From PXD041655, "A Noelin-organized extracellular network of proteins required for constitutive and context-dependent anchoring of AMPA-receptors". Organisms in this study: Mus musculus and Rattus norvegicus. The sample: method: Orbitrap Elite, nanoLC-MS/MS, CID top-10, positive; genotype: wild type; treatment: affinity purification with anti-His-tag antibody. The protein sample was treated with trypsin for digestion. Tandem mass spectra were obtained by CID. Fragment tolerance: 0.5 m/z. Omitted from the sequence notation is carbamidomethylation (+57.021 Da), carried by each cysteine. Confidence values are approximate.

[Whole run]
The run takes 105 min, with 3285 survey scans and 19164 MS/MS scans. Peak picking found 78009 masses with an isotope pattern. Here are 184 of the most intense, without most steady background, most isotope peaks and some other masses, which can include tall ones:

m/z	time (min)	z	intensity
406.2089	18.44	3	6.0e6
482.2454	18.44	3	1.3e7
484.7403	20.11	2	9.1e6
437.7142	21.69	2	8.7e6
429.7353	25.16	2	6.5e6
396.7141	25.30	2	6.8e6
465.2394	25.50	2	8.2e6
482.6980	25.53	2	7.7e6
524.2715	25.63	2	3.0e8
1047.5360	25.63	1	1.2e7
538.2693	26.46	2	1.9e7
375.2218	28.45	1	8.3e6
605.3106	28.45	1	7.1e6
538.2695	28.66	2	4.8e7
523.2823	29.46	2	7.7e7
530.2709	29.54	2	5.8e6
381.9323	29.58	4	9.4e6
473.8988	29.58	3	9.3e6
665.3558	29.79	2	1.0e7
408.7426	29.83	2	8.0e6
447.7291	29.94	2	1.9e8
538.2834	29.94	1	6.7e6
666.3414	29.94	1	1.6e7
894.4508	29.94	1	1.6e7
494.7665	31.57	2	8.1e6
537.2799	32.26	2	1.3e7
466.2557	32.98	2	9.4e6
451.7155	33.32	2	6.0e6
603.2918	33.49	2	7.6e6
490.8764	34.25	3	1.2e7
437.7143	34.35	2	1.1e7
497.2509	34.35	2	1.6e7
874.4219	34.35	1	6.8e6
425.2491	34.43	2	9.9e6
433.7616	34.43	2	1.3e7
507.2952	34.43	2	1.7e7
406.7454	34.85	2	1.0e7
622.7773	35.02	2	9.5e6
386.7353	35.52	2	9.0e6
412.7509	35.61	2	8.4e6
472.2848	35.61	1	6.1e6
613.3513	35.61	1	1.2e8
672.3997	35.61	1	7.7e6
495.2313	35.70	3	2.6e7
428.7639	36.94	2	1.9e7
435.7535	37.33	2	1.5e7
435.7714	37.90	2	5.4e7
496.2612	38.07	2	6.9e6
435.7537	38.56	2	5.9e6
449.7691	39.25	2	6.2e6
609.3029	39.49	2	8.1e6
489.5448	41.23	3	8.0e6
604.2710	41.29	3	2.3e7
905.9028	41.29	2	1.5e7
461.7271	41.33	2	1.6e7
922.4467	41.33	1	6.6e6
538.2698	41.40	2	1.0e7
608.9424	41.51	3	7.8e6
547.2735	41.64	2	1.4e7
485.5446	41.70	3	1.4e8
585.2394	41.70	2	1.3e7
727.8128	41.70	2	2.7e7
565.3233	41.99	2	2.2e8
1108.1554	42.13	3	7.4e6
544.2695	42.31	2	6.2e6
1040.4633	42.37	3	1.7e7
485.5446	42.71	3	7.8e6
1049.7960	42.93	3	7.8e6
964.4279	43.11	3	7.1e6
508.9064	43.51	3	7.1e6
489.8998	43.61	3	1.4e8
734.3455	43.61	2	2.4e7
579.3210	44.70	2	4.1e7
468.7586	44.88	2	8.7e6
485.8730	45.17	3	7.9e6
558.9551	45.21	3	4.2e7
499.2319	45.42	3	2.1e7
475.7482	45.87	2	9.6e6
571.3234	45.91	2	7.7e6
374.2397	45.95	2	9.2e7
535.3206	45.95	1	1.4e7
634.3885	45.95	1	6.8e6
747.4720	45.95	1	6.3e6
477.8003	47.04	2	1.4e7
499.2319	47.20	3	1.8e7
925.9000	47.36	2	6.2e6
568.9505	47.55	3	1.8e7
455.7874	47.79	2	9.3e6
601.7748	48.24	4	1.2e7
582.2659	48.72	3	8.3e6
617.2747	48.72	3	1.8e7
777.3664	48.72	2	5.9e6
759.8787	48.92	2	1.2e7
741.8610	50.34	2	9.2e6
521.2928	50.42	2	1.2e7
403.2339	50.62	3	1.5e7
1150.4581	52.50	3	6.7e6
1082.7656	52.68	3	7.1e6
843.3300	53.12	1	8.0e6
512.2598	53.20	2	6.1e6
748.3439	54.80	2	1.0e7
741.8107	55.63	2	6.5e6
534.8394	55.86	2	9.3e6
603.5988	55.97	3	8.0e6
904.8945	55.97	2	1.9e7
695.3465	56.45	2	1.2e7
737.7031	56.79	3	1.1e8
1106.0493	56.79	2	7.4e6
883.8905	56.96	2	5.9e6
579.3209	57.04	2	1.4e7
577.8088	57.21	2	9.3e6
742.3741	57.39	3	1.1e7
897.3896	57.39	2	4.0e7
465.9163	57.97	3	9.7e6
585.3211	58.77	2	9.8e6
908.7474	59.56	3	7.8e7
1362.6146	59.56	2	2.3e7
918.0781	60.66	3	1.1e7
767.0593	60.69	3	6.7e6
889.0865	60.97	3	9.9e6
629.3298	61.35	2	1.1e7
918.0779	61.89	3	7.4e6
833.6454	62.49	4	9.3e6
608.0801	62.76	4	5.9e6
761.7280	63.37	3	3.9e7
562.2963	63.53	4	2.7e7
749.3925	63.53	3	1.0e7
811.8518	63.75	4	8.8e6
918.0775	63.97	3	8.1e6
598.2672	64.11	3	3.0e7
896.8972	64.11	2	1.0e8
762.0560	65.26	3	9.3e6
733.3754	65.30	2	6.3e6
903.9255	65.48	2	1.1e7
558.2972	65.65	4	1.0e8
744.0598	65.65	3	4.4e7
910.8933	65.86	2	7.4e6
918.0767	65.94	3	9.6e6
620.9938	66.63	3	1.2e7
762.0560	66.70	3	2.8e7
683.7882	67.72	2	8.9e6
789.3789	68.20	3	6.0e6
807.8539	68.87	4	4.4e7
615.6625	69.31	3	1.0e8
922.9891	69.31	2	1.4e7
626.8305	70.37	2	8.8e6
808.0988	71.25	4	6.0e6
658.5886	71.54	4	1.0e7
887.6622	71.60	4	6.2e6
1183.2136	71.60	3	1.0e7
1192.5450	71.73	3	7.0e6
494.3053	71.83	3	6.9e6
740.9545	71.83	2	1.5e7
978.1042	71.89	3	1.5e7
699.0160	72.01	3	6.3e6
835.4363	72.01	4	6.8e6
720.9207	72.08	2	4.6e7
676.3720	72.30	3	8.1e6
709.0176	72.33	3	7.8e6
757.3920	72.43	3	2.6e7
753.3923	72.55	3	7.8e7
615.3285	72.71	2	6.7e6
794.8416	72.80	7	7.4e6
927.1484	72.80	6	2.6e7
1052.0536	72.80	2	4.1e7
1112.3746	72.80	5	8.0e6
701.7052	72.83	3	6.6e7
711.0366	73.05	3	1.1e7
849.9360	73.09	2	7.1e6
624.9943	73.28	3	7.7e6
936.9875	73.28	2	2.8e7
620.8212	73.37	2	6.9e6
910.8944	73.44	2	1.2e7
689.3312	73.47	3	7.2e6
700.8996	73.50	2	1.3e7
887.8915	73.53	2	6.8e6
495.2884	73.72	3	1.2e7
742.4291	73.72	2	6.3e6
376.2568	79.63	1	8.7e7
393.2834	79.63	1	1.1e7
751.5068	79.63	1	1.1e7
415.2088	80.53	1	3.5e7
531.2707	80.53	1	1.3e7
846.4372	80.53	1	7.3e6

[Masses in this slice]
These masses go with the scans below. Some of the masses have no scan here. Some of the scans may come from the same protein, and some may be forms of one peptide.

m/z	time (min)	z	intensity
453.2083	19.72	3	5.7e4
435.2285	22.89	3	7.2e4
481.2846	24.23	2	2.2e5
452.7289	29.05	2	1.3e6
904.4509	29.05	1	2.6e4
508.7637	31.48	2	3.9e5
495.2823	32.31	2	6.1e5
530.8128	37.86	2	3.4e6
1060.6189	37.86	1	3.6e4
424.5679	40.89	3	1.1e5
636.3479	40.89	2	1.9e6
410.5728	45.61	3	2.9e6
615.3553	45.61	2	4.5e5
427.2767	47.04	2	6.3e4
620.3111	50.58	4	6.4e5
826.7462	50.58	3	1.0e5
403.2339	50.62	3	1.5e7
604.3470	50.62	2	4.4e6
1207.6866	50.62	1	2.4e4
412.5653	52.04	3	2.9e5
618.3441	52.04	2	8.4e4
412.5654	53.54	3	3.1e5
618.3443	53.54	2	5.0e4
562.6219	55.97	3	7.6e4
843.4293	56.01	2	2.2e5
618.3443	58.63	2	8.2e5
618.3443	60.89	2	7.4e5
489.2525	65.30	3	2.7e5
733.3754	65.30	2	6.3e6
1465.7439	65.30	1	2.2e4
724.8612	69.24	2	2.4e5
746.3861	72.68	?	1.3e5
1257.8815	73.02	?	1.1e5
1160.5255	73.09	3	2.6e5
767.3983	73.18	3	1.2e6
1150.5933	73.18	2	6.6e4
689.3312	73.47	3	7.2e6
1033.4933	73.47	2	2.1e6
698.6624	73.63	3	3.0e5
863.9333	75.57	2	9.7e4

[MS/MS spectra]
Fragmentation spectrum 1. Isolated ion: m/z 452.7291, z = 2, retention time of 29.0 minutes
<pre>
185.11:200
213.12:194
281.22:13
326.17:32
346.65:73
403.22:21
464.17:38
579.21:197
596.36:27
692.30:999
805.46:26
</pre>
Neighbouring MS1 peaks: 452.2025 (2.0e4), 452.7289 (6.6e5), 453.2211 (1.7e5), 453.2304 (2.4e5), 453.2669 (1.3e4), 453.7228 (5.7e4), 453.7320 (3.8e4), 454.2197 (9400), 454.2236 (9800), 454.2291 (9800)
Matched peaks:
- y_5, 692.30
- a_2, 185.11
- y_4, 579.21
- b_2, 213.12
- y_5++, 346.65
- y_3, 464.17
- b_3, 326.17
- y_6, 805.46
- y_6++, 403.22
Shortlist:
#1 VILDCER (secure)
Source protein: Glutamate receptor 2 (Gria2, P23819)

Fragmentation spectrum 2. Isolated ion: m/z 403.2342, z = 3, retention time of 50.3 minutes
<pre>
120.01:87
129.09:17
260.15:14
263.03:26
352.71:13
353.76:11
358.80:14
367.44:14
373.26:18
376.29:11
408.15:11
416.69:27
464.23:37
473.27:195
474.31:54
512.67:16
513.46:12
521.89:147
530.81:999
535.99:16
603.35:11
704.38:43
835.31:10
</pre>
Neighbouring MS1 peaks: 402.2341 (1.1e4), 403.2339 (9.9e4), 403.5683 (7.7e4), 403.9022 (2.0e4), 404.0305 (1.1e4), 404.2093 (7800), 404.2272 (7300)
Matched peaks:
- y_9++, 530.81
- y_8++, 473.27
- y_9-H2O++, 521.89
- immonium F, 120.01
- y_6, 704.38
- y_8-H2O++, 464.23
- y_7++, 416.69
- b_2, 263.03
- y_3, 373.26
- y_5, 603.35
Shortlist:
#1 FDLKTETILK (secure)
Source protein: Noelin (Olfm1, Q62609, Rattus norvegicus)

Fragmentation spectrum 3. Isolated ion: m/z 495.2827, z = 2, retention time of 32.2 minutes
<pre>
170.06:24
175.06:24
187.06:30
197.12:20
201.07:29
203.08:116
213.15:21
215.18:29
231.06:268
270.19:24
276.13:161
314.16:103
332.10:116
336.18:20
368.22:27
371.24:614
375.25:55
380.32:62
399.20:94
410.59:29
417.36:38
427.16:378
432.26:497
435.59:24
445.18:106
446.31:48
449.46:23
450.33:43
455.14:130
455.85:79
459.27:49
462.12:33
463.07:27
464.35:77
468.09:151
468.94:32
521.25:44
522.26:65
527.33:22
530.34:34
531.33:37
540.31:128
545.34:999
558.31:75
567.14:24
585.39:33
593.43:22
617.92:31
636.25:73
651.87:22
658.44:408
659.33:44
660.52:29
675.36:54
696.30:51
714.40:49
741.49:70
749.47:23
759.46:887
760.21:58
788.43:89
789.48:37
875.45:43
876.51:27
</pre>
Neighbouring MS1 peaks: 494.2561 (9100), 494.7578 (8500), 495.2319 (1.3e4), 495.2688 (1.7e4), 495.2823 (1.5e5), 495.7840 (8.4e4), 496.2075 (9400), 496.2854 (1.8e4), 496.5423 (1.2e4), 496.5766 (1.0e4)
Matched peaks:
- y_4, 545.34
- y_6, 759.46
- y_6-H2O++, 371.24
- y_3, 432.26
- y_5, 658.44
- b_4-H2O, 427.16
- b_2, 231.06
- y_2, 276.13
- b_5-H2O, 540.31
- b_3, 332.10
- a_2, 203.08
- b_4, 445.18
- b_3-H2O, 314.16
- b_7-H2O++, 399.20
- b_5, 558.31
- y_6-H2O, 741.49
- b_6-H2O, 696.30
- b_6, 714.40
- y_5 isotope, 659.33
- a_5, 530.34
- y_1, 175.06
- y_4-H2O, 527.33
- b_2-H2O, 213.15
Shortlist:
#1 TETILK[+27.9949]TR (probable)
Source protein: Noelin (Olfm1, Q62609, Rattus norvegicus)

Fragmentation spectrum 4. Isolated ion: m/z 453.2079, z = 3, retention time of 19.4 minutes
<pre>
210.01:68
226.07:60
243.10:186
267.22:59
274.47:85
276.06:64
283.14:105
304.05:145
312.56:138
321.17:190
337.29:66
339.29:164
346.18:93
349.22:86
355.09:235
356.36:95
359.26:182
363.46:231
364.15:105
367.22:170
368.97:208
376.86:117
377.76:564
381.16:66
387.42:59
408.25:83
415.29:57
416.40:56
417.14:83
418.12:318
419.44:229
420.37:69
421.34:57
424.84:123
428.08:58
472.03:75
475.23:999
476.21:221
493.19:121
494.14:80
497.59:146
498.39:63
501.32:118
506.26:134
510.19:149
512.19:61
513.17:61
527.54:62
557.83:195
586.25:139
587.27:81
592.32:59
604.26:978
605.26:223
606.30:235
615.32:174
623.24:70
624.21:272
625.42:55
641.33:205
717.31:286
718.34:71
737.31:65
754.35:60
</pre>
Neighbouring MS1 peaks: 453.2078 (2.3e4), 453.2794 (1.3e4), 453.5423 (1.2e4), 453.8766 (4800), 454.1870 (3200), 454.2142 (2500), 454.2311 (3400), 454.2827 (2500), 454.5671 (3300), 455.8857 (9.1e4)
Matched peaks:
- y_4, 475.23
- y_5, 604.26
- b_6++, 377.76
- y_3, 418.12
- y_6, 717.31
- y_5 isotope, 605.26
- y_4 isotope, 476.21
- b_5, 641.33
- y_9++, 557.83
- b_5++, 321.17
- y_6++, 359.26
- y_10++, 615.32
- b_4, 510.19
- y_2, 304.05
- y_7++, 424.84
- b_4-NH3, 493.19
- b_3-NH3, 364.15
- y_6 isotope, 718.34
- b_5-H2O, 623.24
- b_3, 381.16
- b_6-NH3, 737.31
- b_2-H2O, 226.07
- b_6, 754.35
- b_10++, 592.32
Shortlist:
#1 KN[+0.9840]HEMLEGNER (probable)
Source protein: Glutamate receptor 2 (Gria2, P23819)

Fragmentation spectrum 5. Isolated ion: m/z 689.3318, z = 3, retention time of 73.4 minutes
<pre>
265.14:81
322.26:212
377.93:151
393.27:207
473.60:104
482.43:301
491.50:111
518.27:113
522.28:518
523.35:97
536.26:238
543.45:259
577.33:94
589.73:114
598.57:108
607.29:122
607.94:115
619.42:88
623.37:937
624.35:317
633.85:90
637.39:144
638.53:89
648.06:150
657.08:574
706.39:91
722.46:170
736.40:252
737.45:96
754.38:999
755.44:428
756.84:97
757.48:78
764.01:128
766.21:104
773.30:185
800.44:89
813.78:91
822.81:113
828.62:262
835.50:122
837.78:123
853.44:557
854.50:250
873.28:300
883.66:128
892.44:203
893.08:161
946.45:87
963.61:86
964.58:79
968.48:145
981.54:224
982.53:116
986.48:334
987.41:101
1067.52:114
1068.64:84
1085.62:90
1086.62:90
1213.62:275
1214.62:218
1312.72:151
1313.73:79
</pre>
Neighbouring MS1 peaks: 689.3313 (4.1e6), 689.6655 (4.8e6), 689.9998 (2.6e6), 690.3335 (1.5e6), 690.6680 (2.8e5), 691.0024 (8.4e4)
Matched peaks:
- y_6, 754.38
- y_5, 623.37
- b_12++, 657.08
- y_7, 853.44
- y_4, 522.28
- y_6 isotope, 755.44
- b_9, 986.48
- y_5 isotope, 624.35
- b_16++, 873.28
- b_11, 1213.62
- b_15-H2O++, 828.62
- b_10++, 543.45
- y_6-H2O, 736.40
- y_7 isotope, 854.50
- b_5, 536.26
- y_8, 981.54
- b_11 isotope, 1214.62
- y_2, 322.26
- y_3, 393.27
- b_13++, 722.46
- y_6++, 377.93
- b_12, 1312.72
- b_12-H2O++, 648.06
- b_9-H2O, 968.48
- b_6, 637.39
- b_14-H2O++, 764.01
- b_15++, 837.78
- b_11++, 607.29
- y_7-H2O, 835.50
- y_8 isotope, 982.53
- b_10-H2O, 1067.52
- b_5-H2O, 518.27
- y_8++, 491.50
- b_11-H2O++, 598.57
- y_13++, 766.21
- b_9 isotope, 987.41
- y_4 isotope, 523.35
- y_6-H2O isotope, 737.45
- y_11++, 633.85
- b_10, 1085.62
- b_7, 800.44
- b_6-H2O, 619.42
- b_17++, 946.45
- b_10-H2O isotope, 1068.64
- b_2, 265.14
- b_12 isotope, 1313.73
Shortlist:
#1 YTSALTYDAVQVMTEAFR (secure)
Source protein: Glutamate receptor 2 (Gria2, P23819)

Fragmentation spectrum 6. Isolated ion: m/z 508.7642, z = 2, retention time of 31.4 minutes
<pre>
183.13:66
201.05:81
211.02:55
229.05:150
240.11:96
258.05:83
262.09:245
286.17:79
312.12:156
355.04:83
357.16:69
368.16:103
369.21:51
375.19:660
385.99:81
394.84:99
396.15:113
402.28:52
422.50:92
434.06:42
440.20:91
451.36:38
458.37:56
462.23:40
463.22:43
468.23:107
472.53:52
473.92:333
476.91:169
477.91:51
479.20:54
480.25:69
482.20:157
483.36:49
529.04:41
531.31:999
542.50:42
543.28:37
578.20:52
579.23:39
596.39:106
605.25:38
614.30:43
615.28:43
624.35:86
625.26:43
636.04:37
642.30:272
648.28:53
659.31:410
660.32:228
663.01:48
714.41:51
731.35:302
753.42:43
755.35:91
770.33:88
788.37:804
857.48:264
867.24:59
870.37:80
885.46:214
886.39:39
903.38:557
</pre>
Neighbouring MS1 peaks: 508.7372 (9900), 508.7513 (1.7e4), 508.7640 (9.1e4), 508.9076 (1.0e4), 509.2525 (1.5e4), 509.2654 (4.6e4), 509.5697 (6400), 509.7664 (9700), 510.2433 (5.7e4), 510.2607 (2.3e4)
Matched peaks:
- y_5, 531.31
- y_7, 788.37
- y_3, 375.19
- y_8, 903.38
- y_6, 659.31
- b_6, 642.30
- y_2, 262.09
- y_6 isotope, 660.32
- y_8-H2O, 885.46
- b_2, 229.05
- b_4-H2O, 468.23
- y_7++, 394.84
- b_7, 755.35
- y_7-H2O, 770.33
- b_6-H2O, 624.35
- a_2, 201.05
- b_8, 870.37
- y_3-H2O, 357.16
- b_2-H2O, 211.02
- a_6, 614.30
Shortlist:
#1 LS[+27.9949]EQGVLDK (probable)
Source protein: a variant or close relative of Glutamate receptor 2 (Gria2, P23819)

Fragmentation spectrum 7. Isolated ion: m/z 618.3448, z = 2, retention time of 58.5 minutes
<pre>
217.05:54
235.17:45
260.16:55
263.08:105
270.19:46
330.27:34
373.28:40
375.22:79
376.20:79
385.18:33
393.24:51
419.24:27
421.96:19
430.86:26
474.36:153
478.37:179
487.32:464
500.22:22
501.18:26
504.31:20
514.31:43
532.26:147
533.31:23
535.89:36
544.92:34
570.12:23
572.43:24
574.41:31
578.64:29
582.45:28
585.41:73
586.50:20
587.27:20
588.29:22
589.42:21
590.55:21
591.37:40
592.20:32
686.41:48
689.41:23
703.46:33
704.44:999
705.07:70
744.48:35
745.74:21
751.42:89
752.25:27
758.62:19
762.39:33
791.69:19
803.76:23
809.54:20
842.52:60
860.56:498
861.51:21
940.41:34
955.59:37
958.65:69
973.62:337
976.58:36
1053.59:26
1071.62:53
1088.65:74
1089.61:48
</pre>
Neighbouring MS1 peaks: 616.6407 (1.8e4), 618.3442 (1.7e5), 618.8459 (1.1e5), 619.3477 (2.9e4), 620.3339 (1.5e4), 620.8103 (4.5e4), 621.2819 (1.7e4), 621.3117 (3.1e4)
Relative to scan 2, the neutral mass is about 27.99 Da heavier. Recurring here: scan 2's b_2, y_3 and y_6. Moved by the same mass, divided by the ion's charge: that scan's y_8++ to 487.32.
Matched peaks:
- y_6, 704.44
- y_7, 860.56
- y_8++, 487.32
- y_8, 973.62
- y_8-H2O++, 478.37
- y_4, 474.36
- b_4, 532.26
- b_2, 263.08
- b_3, 376.20
- y_9, 1088.65
- y_5-H2O, 585.41
- y_7-H2O, 842.52
- y_2, 260.16
- b_9, 1089.61
- y_6-H2O, 686.41
- a_2, 235.17
- b_4-H2O, 514.31
- y_3, 373.28
- y_8-H2O, 955.59
- b_8, 976.58
- b_6-H2O, 744.48
- b_6, 762.39
- b_4 isotope, 533.31
- y_7 isotope, 861.51
- a_4, 504.31
- y_5-H2O isotope, 586.50
Shortlist:
#1 FDLK[+27.9949]TETILK (probable)
Source protein: Noelin (Olfm1, Q62609, Rattus norvegicus)

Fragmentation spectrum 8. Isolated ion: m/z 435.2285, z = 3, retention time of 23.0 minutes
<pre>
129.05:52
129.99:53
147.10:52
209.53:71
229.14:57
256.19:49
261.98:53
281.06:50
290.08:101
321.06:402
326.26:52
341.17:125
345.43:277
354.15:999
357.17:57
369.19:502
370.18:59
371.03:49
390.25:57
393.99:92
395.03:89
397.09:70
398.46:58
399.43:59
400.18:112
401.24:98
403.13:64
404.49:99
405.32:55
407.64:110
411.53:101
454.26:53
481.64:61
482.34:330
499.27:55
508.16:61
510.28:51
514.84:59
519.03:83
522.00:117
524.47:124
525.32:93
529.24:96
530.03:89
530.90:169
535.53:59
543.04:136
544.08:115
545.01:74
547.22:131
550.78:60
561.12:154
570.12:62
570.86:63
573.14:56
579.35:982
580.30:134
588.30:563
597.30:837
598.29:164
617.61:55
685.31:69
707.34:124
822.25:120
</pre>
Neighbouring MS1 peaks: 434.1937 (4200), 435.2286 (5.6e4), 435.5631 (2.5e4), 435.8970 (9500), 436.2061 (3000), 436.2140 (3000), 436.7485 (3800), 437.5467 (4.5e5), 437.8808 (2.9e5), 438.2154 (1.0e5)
Matched peaks:
- y_5++, 354.15
- b_9++, 579.35
- b_5, 597.30
- b_3, 369.19
- b_4, 482.34
- b_5 isotope, 598.29
- y_4, 547.22
- a_3, 341.17
- y_5, 707.34
- y_6, 822.25
- b_8++, 522.00
- y_3-H2O, 400.18
- y_6++, 411.53
- b_5-H2O++, 290.08
- y_4-H2O, 529.24
- y_3++, 209.53
- y_1-NH3, 129.99
- a_4, 454.26
- y_1, 147.10
- b_2, 256.19
Shortlist:
#1 RVILDCERDK (secure)
Source protein: Glutamate receptor 2 (Gria2, P23819)

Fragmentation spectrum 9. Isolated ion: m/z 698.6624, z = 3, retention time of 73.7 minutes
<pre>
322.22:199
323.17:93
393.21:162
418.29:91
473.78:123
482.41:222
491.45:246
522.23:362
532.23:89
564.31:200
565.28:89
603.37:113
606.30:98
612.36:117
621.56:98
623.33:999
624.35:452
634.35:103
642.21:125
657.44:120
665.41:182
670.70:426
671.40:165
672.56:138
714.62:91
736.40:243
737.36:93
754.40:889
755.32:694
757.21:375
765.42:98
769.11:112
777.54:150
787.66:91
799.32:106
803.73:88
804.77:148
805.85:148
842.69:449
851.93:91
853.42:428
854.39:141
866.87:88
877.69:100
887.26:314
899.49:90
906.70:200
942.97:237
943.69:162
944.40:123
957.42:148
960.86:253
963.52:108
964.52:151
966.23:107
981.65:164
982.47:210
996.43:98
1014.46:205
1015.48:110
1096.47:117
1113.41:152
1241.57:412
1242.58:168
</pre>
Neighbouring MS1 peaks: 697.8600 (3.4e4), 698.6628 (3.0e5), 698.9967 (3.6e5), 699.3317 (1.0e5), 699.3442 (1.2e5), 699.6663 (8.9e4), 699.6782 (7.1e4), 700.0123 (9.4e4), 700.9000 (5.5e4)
Matched peaks:
- y_5, 623.33
- y_6, 754.40
- y_5 isotope, 624.35
- b_15-H2O++, 842.69
- y_7, 853.42
- b_12++, 670.70
- b_11, 1241.57
- y_4, 522.23
- b_16++, 887.26
- y_8++, 491.45
- b_13++ or y_6-H2O, 736.40
- b_9, 1014.46
- b_5, 564.31
- y_2, 322.22
- b_6, 665.41
- b_11 isotope, 1242.58
- y_8, 981.65
- y_3, 393.21
- y_8-NH3, 964.52
- y_7 isotope, 854.39
- b_11-H2O++, 612.36
- b_9 isotope, 1015.48
- y_8-H2O, 963.52
- b_9-H2O, 996.43
- b_11++, 621.56
- y_5-NH3, 606.30
- b_5 isotope, 565.28
Shortlist:
#1 [+27.9949]-YTSALTYDAVQVMTEAFR (outside chance)
#2 YTS[+27.9949]ALTYDAVQVMTEAFR (outside chance)
#3 YT[+27.9949]SALTYDAVQVMTEAFR (outside chance)
Too few site-determining ions to place the modification firmly.
Source protein: Glutamate receptor 2 (Gria2, P23819)

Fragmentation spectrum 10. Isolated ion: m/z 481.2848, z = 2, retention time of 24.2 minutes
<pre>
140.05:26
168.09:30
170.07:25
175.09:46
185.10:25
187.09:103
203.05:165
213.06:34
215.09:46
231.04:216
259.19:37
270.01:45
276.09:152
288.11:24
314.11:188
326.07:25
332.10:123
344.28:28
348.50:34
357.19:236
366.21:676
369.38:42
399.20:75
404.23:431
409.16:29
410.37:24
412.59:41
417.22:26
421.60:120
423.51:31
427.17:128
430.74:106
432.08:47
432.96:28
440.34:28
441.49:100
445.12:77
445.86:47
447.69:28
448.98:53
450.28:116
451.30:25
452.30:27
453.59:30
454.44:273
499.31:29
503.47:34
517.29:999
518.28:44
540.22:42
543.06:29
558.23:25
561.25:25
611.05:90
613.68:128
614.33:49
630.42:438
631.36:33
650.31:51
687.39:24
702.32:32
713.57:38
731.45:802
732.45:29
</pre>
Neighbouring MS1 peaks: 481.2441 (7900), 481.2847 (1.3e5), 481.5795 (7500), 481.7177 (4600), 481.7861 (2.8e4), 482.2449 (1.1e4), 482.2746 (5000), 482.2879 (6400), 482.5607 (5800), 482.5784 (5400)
Against scan 3, this peptide measures about 28.00 Da lighter. Recurring here: scan 3's b_2, b_3, b_4, b_5, y_1 and y_2. Moved by the same mass: scan 3's y_3 to 404.23, y_4 to 517.29, y_5 to 630.42, y_6 to 731.45.
Matched peaks:
- y_4, 517.29
- y_6, 731.45
- y_6++, 366.21
- y_5, 630.42
- y_3, 404.23
- y_6-H2O++, 357.19
- b_2, 231.04
- b_3-H2O, 314.11
- a_2, 203.05
- y_2, 276.09
- b_4-H2O, 427.17
- b_3, 332.10
- y_7++, 430.74
- b_4, 445.12
- y_1, 175.09
- y_4 isotope, 518.28
- b_5-H2O, 540.22
- b_2-H2O, 213.06
- y_5 isotope, 631.36
- y_6 isotope, 732.45
- y_4-H2O, 499.31
- a_4, 417.22
- b_5, 558.23
Shortlist:
#1 TETILKTR (secure)
Source protein: Noelin (Olfm1, Q62609, Rattus norvegicus)

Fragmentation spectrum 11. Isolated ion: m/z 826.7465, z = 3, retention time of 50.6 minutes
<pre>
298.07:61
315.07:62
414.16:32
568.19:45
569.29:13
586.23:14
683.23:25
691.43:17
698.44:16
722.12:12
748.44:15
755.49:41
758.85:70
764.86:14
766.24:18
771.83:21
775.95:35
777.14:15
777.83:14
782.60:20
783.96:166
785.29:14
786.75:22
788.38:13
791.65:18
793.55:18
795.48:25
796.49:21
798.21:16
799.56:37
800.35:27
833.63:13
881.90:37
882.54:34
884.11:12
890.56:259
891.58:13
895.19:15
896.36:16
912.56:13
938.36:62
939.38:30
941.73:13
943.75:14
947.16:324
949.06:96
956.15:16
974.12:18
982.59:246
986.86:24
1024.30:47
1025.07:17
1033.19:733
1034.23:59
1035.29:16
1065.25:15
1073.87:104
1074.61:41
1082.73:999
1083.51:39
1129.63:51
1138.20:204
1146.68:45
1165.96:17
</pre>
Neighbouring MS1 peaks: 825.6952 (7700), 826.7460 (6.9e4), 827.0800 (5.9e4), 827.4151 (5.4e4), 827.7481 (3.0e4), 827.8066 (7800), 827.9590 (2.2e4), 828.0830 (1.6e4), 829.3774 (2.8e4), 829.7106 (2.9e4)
Matched peaks:
- y_19++, 1082.73
- y_18++, 1033.19
- y_16++, 947.16
- y_15++, 890.56
- y_17++, 982.59
- y_13++, 783.96
- y_19-H2O++ or y_19-NH3++, 1073.87
- b_2, 315.07
- b_2-NH3, 298.07
- y_20++, 1146.68
- y_12++, 755.49
- b_3, 414.16
- y_5, 683.23
- b_7-H2O, 795.48
Shortlist:
#1 WQVTAINVGNINNDKKDETYR (secure)
Source protein: Glutamate receptor 2 (Gria2, P23819)

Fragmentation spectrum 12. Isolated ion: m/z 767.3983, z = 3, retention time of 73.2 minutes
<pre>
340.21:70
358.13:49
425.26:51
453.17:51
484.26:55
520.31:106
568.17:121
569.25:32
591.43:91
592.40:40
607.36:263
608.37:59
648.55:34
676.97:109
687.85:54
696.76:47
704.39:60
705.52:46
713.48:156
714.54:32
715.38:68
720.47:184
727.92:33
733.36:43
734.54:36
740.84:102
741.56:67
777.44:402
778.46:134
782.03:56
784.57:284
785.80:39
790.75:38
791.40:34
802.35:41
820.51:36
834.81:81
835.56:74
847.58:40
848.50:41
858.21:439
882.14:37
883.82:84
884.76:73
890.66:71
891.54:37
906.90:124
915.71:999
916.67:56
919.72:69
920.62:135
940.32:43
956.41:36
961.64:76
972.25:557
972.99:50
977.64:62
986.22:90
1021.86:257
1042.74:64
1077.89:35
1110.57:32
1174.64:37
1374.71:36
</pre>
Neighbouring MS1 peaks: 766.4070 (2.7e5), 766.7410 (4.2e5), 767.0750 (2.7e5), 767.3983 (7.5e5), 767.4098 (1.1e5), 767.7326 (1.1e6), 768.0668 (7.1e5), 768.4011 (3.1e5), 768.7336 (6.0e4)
Matched peaks:
- y_16++, 915.71
- y_17++, 972.25
- y_15++, 858.21
- y_7, 777.44
- y_14++, 784.57
- y_5, 607.36
- y_18++, 1021.86
- y_6, 720.47
- y_7 isotope, 778.46
- y_16-NH3++ or y_16-H2O++, 906.90
- b_5-H2O, 568.17
- y_12++, 676.97
- y_4, 520.31
- y_13++, 740.84
- y_8, 890.66
- b_3-H2O, 340.21
- b_6-H2O, 715.38
- y_9, 977.64
- y_5 isotope, 608.37
- b_4-H2O, 453.17
- b_3, 358.13
- b_6, 733.36
- b_7-H2O, 802.35
- b_15++, 847.58
- y_8 isotope, 891.54
- b_7, 820.51
- b_5-H2O isotope, 569.25
Shortlist:
#1 EEVIDFSKPFMSLGISIM[+15.9949]IK (secure)
Source protein: Glutamate receptor 2 (Gria2, P23819) (or a close relative)

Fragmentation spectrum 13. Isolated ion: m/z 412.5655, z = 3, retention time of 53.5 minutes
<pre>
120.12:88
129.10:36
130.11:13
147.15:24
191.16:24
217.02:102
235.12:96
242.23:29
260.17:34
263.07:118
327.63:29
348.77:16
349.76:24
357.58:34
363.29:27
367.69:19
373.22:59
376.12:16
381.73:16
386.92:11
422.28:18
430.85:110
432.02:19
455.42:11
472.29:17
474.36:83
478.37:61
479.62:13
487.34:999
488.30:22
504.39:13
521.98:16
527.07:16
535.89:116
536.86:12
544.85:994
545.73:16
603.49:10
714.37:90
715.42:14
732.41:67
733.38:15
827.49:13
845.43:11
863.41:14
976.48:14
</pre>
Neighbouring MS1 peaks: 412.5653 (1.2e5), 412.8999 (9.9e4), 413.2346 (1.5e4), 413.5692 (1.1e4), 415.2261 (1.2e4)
The same neutral mass as scan 7, in a different charge state, but 5 min earlier. A modification may sit on another residue here, which would move the fragments between the two sites. The peaks in common include that scan's b_2, b_8, y_2, y_3, y_4 and y_8++.
Matched peaks:
- y_8++, 487.34
- y_9++, 544.85
- b_2, 263.07
- y_9-H2O++, 535.89
- y_7++, 430.85
- a_2, 235.12
- y_6-H2O, 714.37
- immonium F, 120.12
- y_4, 474.36
- y_6, 732.41
- y_8-H2O++, 478.37
- y_3, 373.22
- y_1-H2O, 129.10
- y_2, 260.17
- y_2-H2O, 242.23
- y_1, 147.15
- y_6 isotope, 733.38
- y_6-H2O isotope, 715.42
- b_8, 976.48
- b_7, 863.41
Shortlist:
#1 FDLKT[+27.9949]ETILK (probable)
Source protein: Noelin (Olfm1, Q62609, Rattus norvegicus)

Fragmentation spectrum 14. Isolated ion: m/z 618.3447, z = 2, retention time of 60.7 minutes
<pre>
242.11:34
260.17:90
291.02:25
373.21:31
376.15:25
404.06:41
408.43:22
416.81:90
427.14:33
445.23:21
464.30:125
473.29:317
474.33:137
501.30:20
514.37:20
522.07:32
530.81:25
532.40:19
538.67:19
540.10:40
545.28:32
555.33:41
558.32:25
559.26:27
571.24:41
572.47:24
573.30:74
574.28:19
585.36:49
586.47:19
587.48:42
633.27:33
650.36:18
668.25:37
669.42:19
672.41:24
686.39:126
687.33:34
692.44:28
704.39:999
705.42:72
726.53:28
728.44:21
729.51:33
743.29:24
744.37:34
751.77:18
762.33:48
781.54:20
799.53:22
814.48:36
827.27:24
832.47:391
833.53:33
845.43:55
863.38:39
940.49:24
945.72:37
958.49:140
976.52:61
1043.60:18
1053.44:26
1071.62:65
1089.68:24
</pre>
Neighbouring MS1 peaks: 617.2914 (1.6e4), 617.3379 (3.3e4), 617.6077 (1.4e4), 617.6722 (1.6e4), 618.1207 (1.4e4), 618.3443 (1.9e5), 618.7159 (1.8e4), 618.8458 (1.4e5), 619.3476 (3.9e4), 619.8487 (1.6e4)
The same neutral mass as scan 13, in a different charge state, but 7 min later. A modification may sit on another residue here, which would move the fragments between the two sites. Shared peaks include scan 13's b_7, b_8, y_2, y_3 and y_4.
Matched peaks:
- y_6, 704.39
- y_7, 832.47
- y_8++, 473.29
- b_8-H2O, 958.49
- y_4, 474.33
- y_6-H2O, 686.39
- y_8-H2O++, 464.30
- y_7++, 416.81
- y_2, 260.17
- y_6 isotope, 705.42
- b_9-H2O, 1071.62
- b_8, 976.52
- b_7-H2O, 845.43
- y_5-H2O, 585.36
- b_6, 762.33
- b_3, 404.06
- b_7, 863.38
- y_7-H2O, 814.48
- y_2-H2O, 242.11
- b_6-H2O, 744.37
- b_5, 633.27
- y_7 isotope, 833.53
- y_3, 373.21
- a_3, 376.15
- y_9++, 530.81
- b_2, 291.02
- b_9, 1089.68
- b_4-H2O, 514.37
- y_5-H2O isotope, 586.47
- y_9-NH3, 1043.60
Shortlist:
#1 [+27.9949]-FDLKTETILK (probable)
Source protein: Noelin (Olfm1, Q62609, Rattus norvegicus)

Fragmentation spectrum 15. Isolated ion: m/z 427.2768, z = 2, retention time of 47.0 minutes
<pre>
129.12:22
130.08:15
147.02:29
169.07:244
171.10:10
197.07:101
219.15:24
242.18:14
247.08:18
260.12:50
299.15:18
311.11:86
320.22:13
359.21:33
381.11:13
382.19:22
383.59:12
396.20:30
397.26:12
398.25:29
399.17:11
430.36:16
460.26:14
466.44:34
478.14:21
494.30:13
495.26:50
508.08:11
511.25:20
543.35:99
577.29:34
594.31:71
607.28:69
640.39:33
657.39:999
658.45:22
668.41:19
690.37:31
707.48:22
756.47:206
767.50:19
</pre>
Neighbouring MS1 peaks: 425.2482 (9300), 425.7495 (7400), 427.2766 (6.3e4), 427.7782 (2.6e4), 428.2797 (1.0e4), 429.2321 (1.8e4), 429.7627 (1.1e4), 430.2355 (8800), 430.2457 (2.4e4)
Matched peaks:
- y_6, 657.39
- a_2, 169.07
- y_7, 756.47
- b_2, 197.07
- y_5, 543.35
- b_3, 311.11
- b_6, 594.31
- b_5, 495.26
- y_2, 260.12
- b_6-NH3, 577.29
- y_3, 359.21
- y_6-NH3, 640.39
- b_7-NH3, 690.37
- a_4, 396.20
- y_1, 147.02
- b_7, 707.48
- y_1-H2O, 129.12
- y_6 isotope, 658.45
- b_5-NH3, 478.14
Shortlist:
#1 PVNLAVLK (secure)
Source protein: a variant or close relative of Glutamate receptor 2 (Gria2, P23819)

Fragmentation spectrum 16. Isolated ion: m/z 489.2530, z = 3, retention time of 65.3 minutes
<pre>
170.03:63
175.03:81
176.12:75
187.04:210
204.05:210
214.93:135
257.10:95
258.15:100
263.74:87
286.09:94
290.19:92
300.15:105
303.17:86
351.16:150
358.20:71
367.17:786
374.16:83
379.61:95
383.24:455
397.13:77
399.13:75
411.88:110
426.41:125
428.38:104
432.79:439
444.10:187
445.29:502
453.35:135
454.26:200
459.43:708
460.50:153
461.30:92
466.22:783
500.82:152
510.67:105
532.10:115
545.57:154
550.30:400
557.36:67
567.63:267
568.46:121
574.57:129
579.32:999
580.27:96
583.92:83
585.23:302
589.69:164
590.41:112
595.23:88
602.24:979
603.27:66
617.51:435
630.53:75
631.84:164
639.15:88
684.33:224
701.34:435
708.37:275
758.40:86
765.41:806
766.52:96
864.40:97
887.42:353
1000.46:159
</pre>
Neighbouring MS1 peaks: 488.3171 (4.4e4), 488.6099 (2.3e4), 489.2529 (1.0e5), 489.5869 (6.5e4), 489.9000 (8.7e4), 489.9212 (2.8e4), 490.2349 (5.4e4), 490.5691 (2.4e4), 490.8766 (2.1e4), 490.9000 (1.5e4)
Matched peaks:
- y_5, 579.32
- b_5, 602.24
- y_7, 765.41
- y_3, 367.17
- y_4, 466.22
- y_7++, 383.24
- y_8++, 432.79
- b_6, 701.34
- b_10++, 550.30
- b_8, 887.42
- b_5-NH3, 585.23
- y_6, 708.37
- y_2-NH3, 187.04
- y_2, 204.05
- b_8++, 444.10
- b_11++, 631.84
- b_9, 1000.46
- b_9++, 500.82
- b_6++, 351.16
- b_2, 300.15
- y_8, 864.40
- y_7 isotope, 766.52
- y_5 isotope, 580.27
- b_7++, 379.61
- y_5++, 290.19
- b_7, 758.40
- y_11++, 583.92
- b_3-NH3, 397.13
- b_5 isotope, 603.27
Shortlist:
#1 IWNGMVGELVYGK (secure)
Source protein: Glutamate receptor 2 (Gria2, P23819) (or a close relative)

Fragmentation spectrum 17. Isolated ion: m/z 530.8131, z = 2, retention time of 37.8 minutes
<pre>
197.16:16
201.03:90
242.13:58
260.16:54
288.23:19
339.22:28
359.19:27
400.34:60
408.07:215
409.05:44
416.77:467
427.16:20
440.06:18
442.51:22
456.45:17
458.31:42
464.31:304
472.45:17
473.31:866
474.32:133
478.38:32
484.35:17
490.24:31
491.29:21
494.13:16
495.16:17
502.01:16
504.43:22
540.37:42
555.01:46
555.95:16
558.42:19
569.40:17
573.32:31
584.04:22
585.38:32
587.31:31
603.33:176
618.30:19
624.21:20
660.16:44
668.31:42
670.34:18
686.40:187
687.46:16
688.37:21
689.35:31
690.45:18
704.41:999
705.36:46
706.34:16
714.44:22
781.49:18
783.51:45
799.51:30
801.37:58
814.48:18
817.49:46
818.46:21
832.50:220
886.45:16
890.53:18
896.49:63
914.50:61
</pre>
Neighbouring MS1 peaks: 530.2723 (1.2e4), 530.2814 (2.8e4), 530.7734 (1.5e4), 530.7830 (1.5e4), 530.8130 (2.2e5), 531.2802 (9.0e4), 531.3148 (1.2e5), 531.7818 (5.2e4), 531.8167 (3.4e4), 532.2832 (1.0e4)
Relative to scan 2, this peptide measures about 147.07 Da lighter. The peaks in common include scan 2's y_5, y_6, y_7++ and y_8++.
Matched peaks:
- y_6, 704.41
- y_8++, 473.31
- y_7++, 416.77
- y_8-H2O++, 464.31
- y_7, 832.50
- y_6-H2O, 686.40
- y_5, 603.33
- y_4, 474.32
- a_2, 201.03
- b_8-H2O, 896.49
- b_8, 914.50
- b_7, 801.37
- y_2-H2O, 242.13
- y_2, 260.16
- y_6 isotope, 705.36
- b_7-H2O, 783.51
- b_4, 458.31
- y_5-H2O, 585.38
- b_5, 587.31
- b_3-H2O, 339.22
- b_6, 688.37
Shortlist:
#1 DLKTETILK (secure)
Source protein: Noelin (Olfm1, Q62609, Rattus norvegicus)

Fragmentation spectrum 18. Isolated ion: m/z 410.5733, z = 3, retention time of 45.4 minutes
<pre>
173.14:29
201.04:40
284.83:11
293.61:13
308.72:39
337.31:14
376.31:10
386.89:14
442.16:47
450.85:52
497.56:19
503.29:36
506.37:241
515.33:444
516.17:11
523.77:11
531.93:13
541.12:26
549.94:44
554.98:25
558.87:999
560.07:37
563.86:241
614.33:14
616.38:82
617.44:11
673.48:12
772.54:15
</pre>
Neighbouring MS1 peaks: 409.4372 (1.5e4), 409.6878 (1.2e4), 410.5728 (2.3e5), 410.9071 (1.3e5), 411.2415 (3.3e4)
Matched peaks:
- y_10++, 558.87
- y_9++ or b_5, 515.33
- y_9-H2O++, 506.37
- y_5, 616.38
- y_8++, 450.85
- y_10-H2O++, 549.94
- b_2, 201.04
- y_5++, 308.72
- y_4, 503.29
- a_2, 173.14
- b_6, 614.33
- y_5 isotope, 617.44
Shortlist:
#1 LSEQGVLDKLK (secure)
Source protein: a variant or close relative of Glutamate receptor 2 (Gria2, P23819)

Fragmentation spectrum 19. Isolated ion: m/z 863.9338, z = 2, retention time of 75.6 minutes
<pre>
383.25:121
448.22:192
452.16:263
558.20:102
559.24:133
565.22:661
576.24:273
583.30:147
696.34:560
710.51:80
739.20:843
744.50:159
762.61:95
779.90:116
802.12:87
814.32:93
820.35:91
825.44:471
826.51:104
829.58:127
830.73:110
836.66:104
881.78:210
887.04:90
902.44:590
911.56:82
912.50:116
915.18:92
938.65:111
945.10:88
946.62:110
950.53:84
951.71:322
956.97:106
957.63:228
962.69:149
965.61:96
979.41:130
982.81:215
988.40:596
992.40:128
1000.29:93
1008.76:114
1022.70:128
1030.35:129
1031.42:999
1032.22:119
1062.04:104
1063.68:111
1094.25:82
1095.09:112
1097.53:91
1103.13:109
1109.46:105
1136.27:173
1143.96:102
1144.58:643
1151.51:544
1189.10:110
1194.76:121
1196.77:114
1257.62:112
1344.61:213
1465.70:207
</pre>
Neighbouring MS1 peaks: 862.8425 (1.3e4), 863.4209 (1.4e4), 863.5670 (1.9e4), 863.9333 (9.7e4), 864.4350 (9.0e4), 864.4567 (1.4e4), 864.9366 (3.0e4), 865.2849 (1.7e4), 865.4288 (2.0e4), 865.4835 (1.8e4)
Matched peaks:
- y_7, 1031.42
- y_5, 739.20
- b_6-H2O, 565.22
- y_8, 1144.58
- b_9, 988.40
- y_6, 902.44
- b_7, 696.34
- b_10, 1151.51
- b_8, 825.44
- y_4, 576.24
- b_5-H2O, 452.16
- y_10, 1344.61
- b_12, 1465.70
- y_3, 448.22
- b_6, 583.30
- y_4-NH3, 559.24
- b_4, 383.25
- y_9, 1257.62
- b_8 isotope, 826.51
- y_4-H2O, 558.20
Shortlist:
#1 [+27.9949]-GALLSLIEYYQWDK (probable)
Source protein: Glutamate receptor 2 (Gria2, P23819)

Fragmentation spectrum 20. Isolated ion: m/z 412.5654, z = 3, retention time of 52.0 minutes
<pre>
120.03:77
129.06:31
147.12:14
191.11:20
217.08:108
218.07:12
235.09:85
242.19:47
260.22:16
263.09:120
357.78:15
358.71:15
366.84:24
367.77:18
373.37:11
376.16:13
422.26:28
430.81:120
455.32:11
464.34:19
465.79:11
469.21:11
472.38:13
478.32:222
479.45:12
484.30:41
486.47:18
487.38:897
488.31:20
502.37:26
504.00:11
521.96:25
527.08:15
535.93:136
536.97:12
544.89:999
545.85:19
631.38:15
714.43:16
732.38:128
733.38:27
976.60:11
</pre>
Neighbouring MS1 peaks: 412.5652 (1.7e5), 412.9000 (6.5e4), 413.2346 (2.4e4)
Same precursor as scan 13, but 2 min earlier. A modification may sit on another residue here, which would move the fragments between the two sites. The peaks in common include that scan's b_2, y_6, y_7++, y_8++ and y_9++.
Matched peaks:
- y_9++, 544.89
- y_8++, 487.38
- y_8-H2O++, 478.32
- y_9-H2O++, 535.93
- y_6, 732.38
- b_2, 263.09
- y_7++, 430.81
- a_2, 235.09
- y_2-H2O, 242.19
- y_4-H2O, 484.30
- y_1-H2O, 129.06
- y_6 isotope, 733.38
- y_4, 502.37
- y_6++, 366.84
Shortlist:
#1 FDLKTET[+27.9949]ILK (probable)
Source protein: Noelin (Olfm1, Q62609, Rattus norvegicus)

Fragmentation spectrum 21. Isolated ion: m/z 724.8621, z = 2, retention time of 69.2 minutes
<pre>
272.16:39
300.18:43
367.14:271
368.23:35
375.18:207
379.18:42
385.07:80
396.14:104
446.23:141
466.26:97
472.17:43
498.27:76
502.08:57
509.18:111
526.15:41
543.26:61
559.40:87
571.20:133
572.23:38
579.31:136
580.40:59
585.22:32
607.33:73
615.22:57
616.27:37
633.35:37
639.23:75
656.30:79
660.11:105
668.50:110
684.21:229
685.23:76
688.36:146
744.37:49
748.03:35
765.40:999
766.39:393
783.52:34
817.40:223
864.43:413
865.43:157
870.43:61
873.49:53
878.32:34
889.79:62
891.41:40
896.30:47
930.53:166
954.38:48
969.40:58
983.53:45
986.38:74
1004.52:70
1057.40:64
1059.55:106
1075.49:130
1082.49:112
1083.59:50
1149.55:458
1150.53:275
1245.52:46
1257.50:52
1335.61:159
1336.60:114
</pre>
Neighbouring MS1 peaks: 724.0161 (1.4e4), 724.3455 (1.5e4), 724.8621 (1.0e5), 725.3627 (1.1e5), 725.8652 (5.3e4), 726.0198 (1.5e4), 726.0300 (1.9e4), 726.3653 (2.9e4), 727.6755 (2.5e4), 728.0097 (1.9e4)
Compared with scan 16, the neutral mass is about 17.03 Da lighter. Shared peaks include scan 16's b_2, y_3, y_4, y_5, y_7 and y_8. Moved by the same mass: scan 16's b_5 to 585.22, b_6 to 684.21, b_8 to 870.43, b_9 to 983.53.
Matched peaks:
- y_7, 765.40
- y_11, 1149.55
- y_8, 864.43
- y_7 isotope, 766.39
- y_11 isotope, 1150.53
- y_3, 367.14
- b_6, 684.21
- y_12, 1335.61
- y_8 isotope, 865.43
- y_5, 579.31
- y_12 isotope, 1336.60
- b_10, 1082.49
- y_12++, 668.50
- y_4, 466.26
- a_6, 656.30
- b_6 isotope, 685.23
- y_9++, 498.27
- b_8, 870.43
- y_5 isotope, 580.40
- b_10 isotope, 1083.59
- b_11, 1245.52
- b_9, 983.53
- b_2, 300.18
- b_3-H2O, 379.18
- a_2, 272.16
- y_3 isotope, 368.23
- b_5, 585.22
Shortlist:
#1 IWN[-17.0265]GMVGELVYGK (favoured)
Source protein: Glutamate receptor 2 (Gria2, P23819) (or a close relative), if the peptide is right

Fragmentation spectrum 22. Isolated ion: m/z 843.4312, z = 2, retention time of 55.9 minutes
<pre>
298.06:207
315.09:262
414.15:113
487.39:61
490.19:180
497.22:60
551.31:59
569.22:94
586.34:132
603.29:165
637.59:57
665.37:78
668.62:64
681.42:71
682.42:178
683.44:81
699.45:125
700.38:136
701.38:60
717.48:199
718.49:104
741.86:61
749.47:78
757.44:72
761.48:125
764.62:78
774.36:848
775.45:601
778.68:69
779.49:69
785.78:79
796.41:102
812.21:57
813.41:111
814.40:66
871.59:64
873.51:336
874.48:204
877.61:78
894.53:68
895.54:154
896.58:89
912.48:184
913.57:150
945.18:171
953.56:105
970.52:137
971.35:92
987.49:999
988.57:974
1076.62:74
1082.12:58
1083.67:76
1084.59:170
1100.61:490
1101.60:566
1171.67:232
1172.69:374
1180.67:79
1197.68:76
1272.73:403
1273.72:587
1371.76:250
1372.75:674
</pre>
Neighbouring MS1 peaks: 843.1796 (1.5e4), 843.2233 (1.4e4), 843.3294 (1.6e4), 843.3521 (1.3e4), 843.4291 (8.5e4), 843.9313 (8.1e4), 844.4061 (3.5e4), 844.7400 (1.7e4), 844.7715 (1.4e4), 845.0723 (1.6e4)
Matched peaks:
- y_9, 987.49
- y_7, 774.36
- y_10, 1100.61
- y_12, 1272.73
- y_8, 873.51
- b_2, 315.09
- y_13, 1371.76
- y_11, 1171.67
- b_2-NH3, 298.06
- y_8 isotope, 874.48
- y_6, 717.48
- b_8, 912.48
- y_4, 490.19
- b_6-NH3, 682.42
- y_5, 603.29
- b_8-NH3, 895.54
- y_9-NH3, 970.52
- y_6-NH3, 700.38
- b_5, 586.34
- b_6, 699.45
- b_3, 414.15
- b_7, 813.41
- y_6 isotope, 718.49
- b_7-NH3, 796.41
- b_5-NH3, 569.22
- y_9-NH3 isotope, 971.35
- b_8-NH3 isotope, 896.58
- b_6-NH3 isotope, 683.44
- b_10, 1083.67
- y_7-NH3, 757.44
- b_6-H2O, 681.42
- b_8-H2O, 894.53
- b_7 isotope, 814.40
- a_4, 487.39
- y_6-NH3 isotope, 701.38
- b_4-H2O, 497.22
Shortlist:
#1 WQVTAINVGNINNDK (secure)
Source protein: Glutamate receptor 2 (Gria2, P23819)

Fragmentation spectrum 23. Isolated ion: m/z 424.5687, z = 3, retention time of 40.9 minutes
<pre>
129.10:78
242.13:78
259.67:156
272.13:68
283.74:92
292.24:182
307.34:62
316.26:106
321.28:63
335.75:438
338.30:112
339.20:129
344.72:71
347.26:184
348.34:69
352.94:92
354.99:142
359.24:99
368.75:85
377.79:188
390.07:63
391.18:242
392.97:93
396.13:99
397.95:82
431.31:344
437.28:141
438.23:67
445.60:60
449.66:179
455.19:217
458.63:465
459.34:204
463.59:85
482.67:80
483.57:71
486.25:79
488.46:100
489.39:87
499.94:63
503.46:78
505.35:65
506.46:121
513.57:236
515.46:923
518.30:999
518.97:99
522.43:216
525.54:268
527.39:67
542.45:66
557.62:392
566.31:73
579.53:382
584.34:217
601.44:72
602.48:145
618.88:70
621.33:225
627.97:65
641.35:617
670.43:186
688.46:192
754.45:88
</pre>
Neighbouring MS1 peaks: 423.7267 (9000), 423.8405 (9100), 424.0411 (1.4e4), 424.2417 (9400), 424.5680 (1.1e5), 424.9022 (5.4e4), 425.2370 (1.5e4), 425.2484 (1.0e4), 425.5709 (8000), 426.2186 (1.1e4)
Matched peaks:
- y_5, 518.30
- b_6, 641.35
- y_9++, 458.63
- y_7-H2O++, 335.75
- y_4, 431.31
- b_4, 455.19
- b_5, 584.34
- y_7, 688.46
- b_7++, 377.79
- y_7-H2O, 670.43
- y_5++, 259.67
- b_4-H2O, 437.28
- b_3-NH3, 339.20
- y_6++, 316.26
- b_7, 754.45
- b_7-H2O++, 368.75
- y_1-H2O, 129.10
- y_2-H2O, 242.13
- b_5-H2O, 566.31
- y_7++, 344.72
- b_6++, 321.28
- y_6-H2O++, 307.34
Shortlist:
#1 QVQVEGLSGNIK (secure)
Source protein: Glutamate receptor 2 (Gria2, P23819)

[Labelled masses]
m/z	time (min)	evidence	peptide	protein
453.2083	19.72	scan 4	KN[+0.9840]HEMLEGNER	Gria2
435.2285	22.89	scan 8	RVILDCERDK	Gria2
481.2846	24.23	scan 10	TETILKTR	Olfm1
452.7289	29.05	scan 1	VILDCER	Gria2
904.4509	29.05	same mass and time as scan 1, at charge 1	VILDCER	Gria2
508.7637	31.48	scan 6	LS[+27.9949]EQGVLDK	a variant or close relative of Gria2
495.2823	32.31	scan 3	TETILK[+27.9949]TR	Olfm1
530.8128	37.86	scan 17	DLKTETILK	Olfm1
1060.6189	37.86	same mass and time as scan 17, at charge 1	DLKTETILK	Olfm1
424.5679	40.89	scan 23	QVQVEGLSGNIK	Gria2
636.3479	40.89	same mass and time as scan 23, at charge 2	QVQVEGLSGNIK	Gria2
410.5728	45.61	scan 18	LSEQGVLDKLK	a variant or close relative of Gria2
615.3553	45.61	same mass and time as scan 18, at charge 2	LSEQGVLDKLK	a variant or close relative of Gria2
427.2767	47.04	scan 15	PVNLAVLK	a variant or close relative of Gria2
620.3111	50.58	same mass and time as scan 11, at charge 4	WQVTAINVGNINNDKKDETYR	Gria2
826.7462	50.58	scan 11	WQVTAINVGNINNDKKDETYR	Gria2
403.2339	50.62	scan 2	FDLKTETILK	Olfm1
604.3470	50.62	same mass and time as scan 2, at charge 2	FDLKTETILK	Olfm1
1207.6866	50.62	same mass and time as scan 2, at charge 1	FDLKTETILK	Olfm1
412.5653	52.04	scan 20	FDLKTET[+27.9949]ILK	Olfm1
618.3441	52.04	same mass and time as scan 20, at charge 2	FDLKTET[+27.9949]ILK	Olfm1
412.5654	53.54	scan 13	FDLKT[+27.9949]ETILK	Olfm1
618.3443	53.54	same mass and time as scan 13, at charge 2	FDLKT[+27.9949]ETILK	Olfm1
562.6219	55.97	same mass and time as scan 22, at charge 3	WQVTAINVGNINNDK	Gria2
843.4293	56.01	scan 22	WQVTAINVGNINNDK	Gria2
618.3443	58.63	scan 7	FDLK[+27.9949]TETILK	Olfm1
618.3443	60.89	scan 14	[+27.9949]-FDLKTETILK	Olfm1
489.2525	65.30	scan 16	IWNGMVGELVYGK	Gria2 (or a close relative)
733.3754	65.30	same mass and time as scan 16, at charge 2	IWNGMVGELVYGK	Gria2 (or a close relative)
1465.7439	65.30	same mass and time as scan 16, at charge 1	IWNGMVGELVYGK	Gria2 (or a close relative)
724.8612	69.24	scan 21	IWN[-17.0265]GMVGELVYGK (uncertain)	Gria2 (or a close relative), if the peptide is right
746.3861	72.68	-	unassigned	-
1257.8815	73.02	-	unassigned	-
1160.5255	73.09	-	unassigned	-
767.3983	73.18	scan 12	EEVIDFSKPFMSLGISIM[+15.9949]IK	Gria2 (or a close relative)
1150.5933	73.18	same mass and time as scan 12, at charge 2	EEVIDFSKPFMSLGISIM[+15.9949]IK	Gria2 (or a close relative)
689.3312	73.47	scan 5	YTSALTYDAVQVMTEAFR	Gria2
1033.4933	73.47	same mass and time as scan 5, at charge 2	YTSALTYDAVQVMTEAFR	Gria2
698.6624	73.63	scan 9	[+27.9949]-YTSALTYDAVQVMTEAFR (site uncertain)	Gria2
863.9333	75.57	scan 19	[+27.9949]-GALLSLIEYYQWDK	Gria2

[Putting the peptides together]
- Scans 1, 4, 5, 6, 8, 9, 11, 12, 15, 16, 18, 19, 22 and 23: 13 peptides of Glutamate receptor 2 (Gria2, P23819) or of its close relatives. Scan 21 may belong here too.
- Scans 2, 3, 7, 10, 13, 14, 17 and 20: 3 peptides of Noelin (Olfm1, Q62609, Rattus norvegicus). These scans cover residues 323-334 of its 485 residues.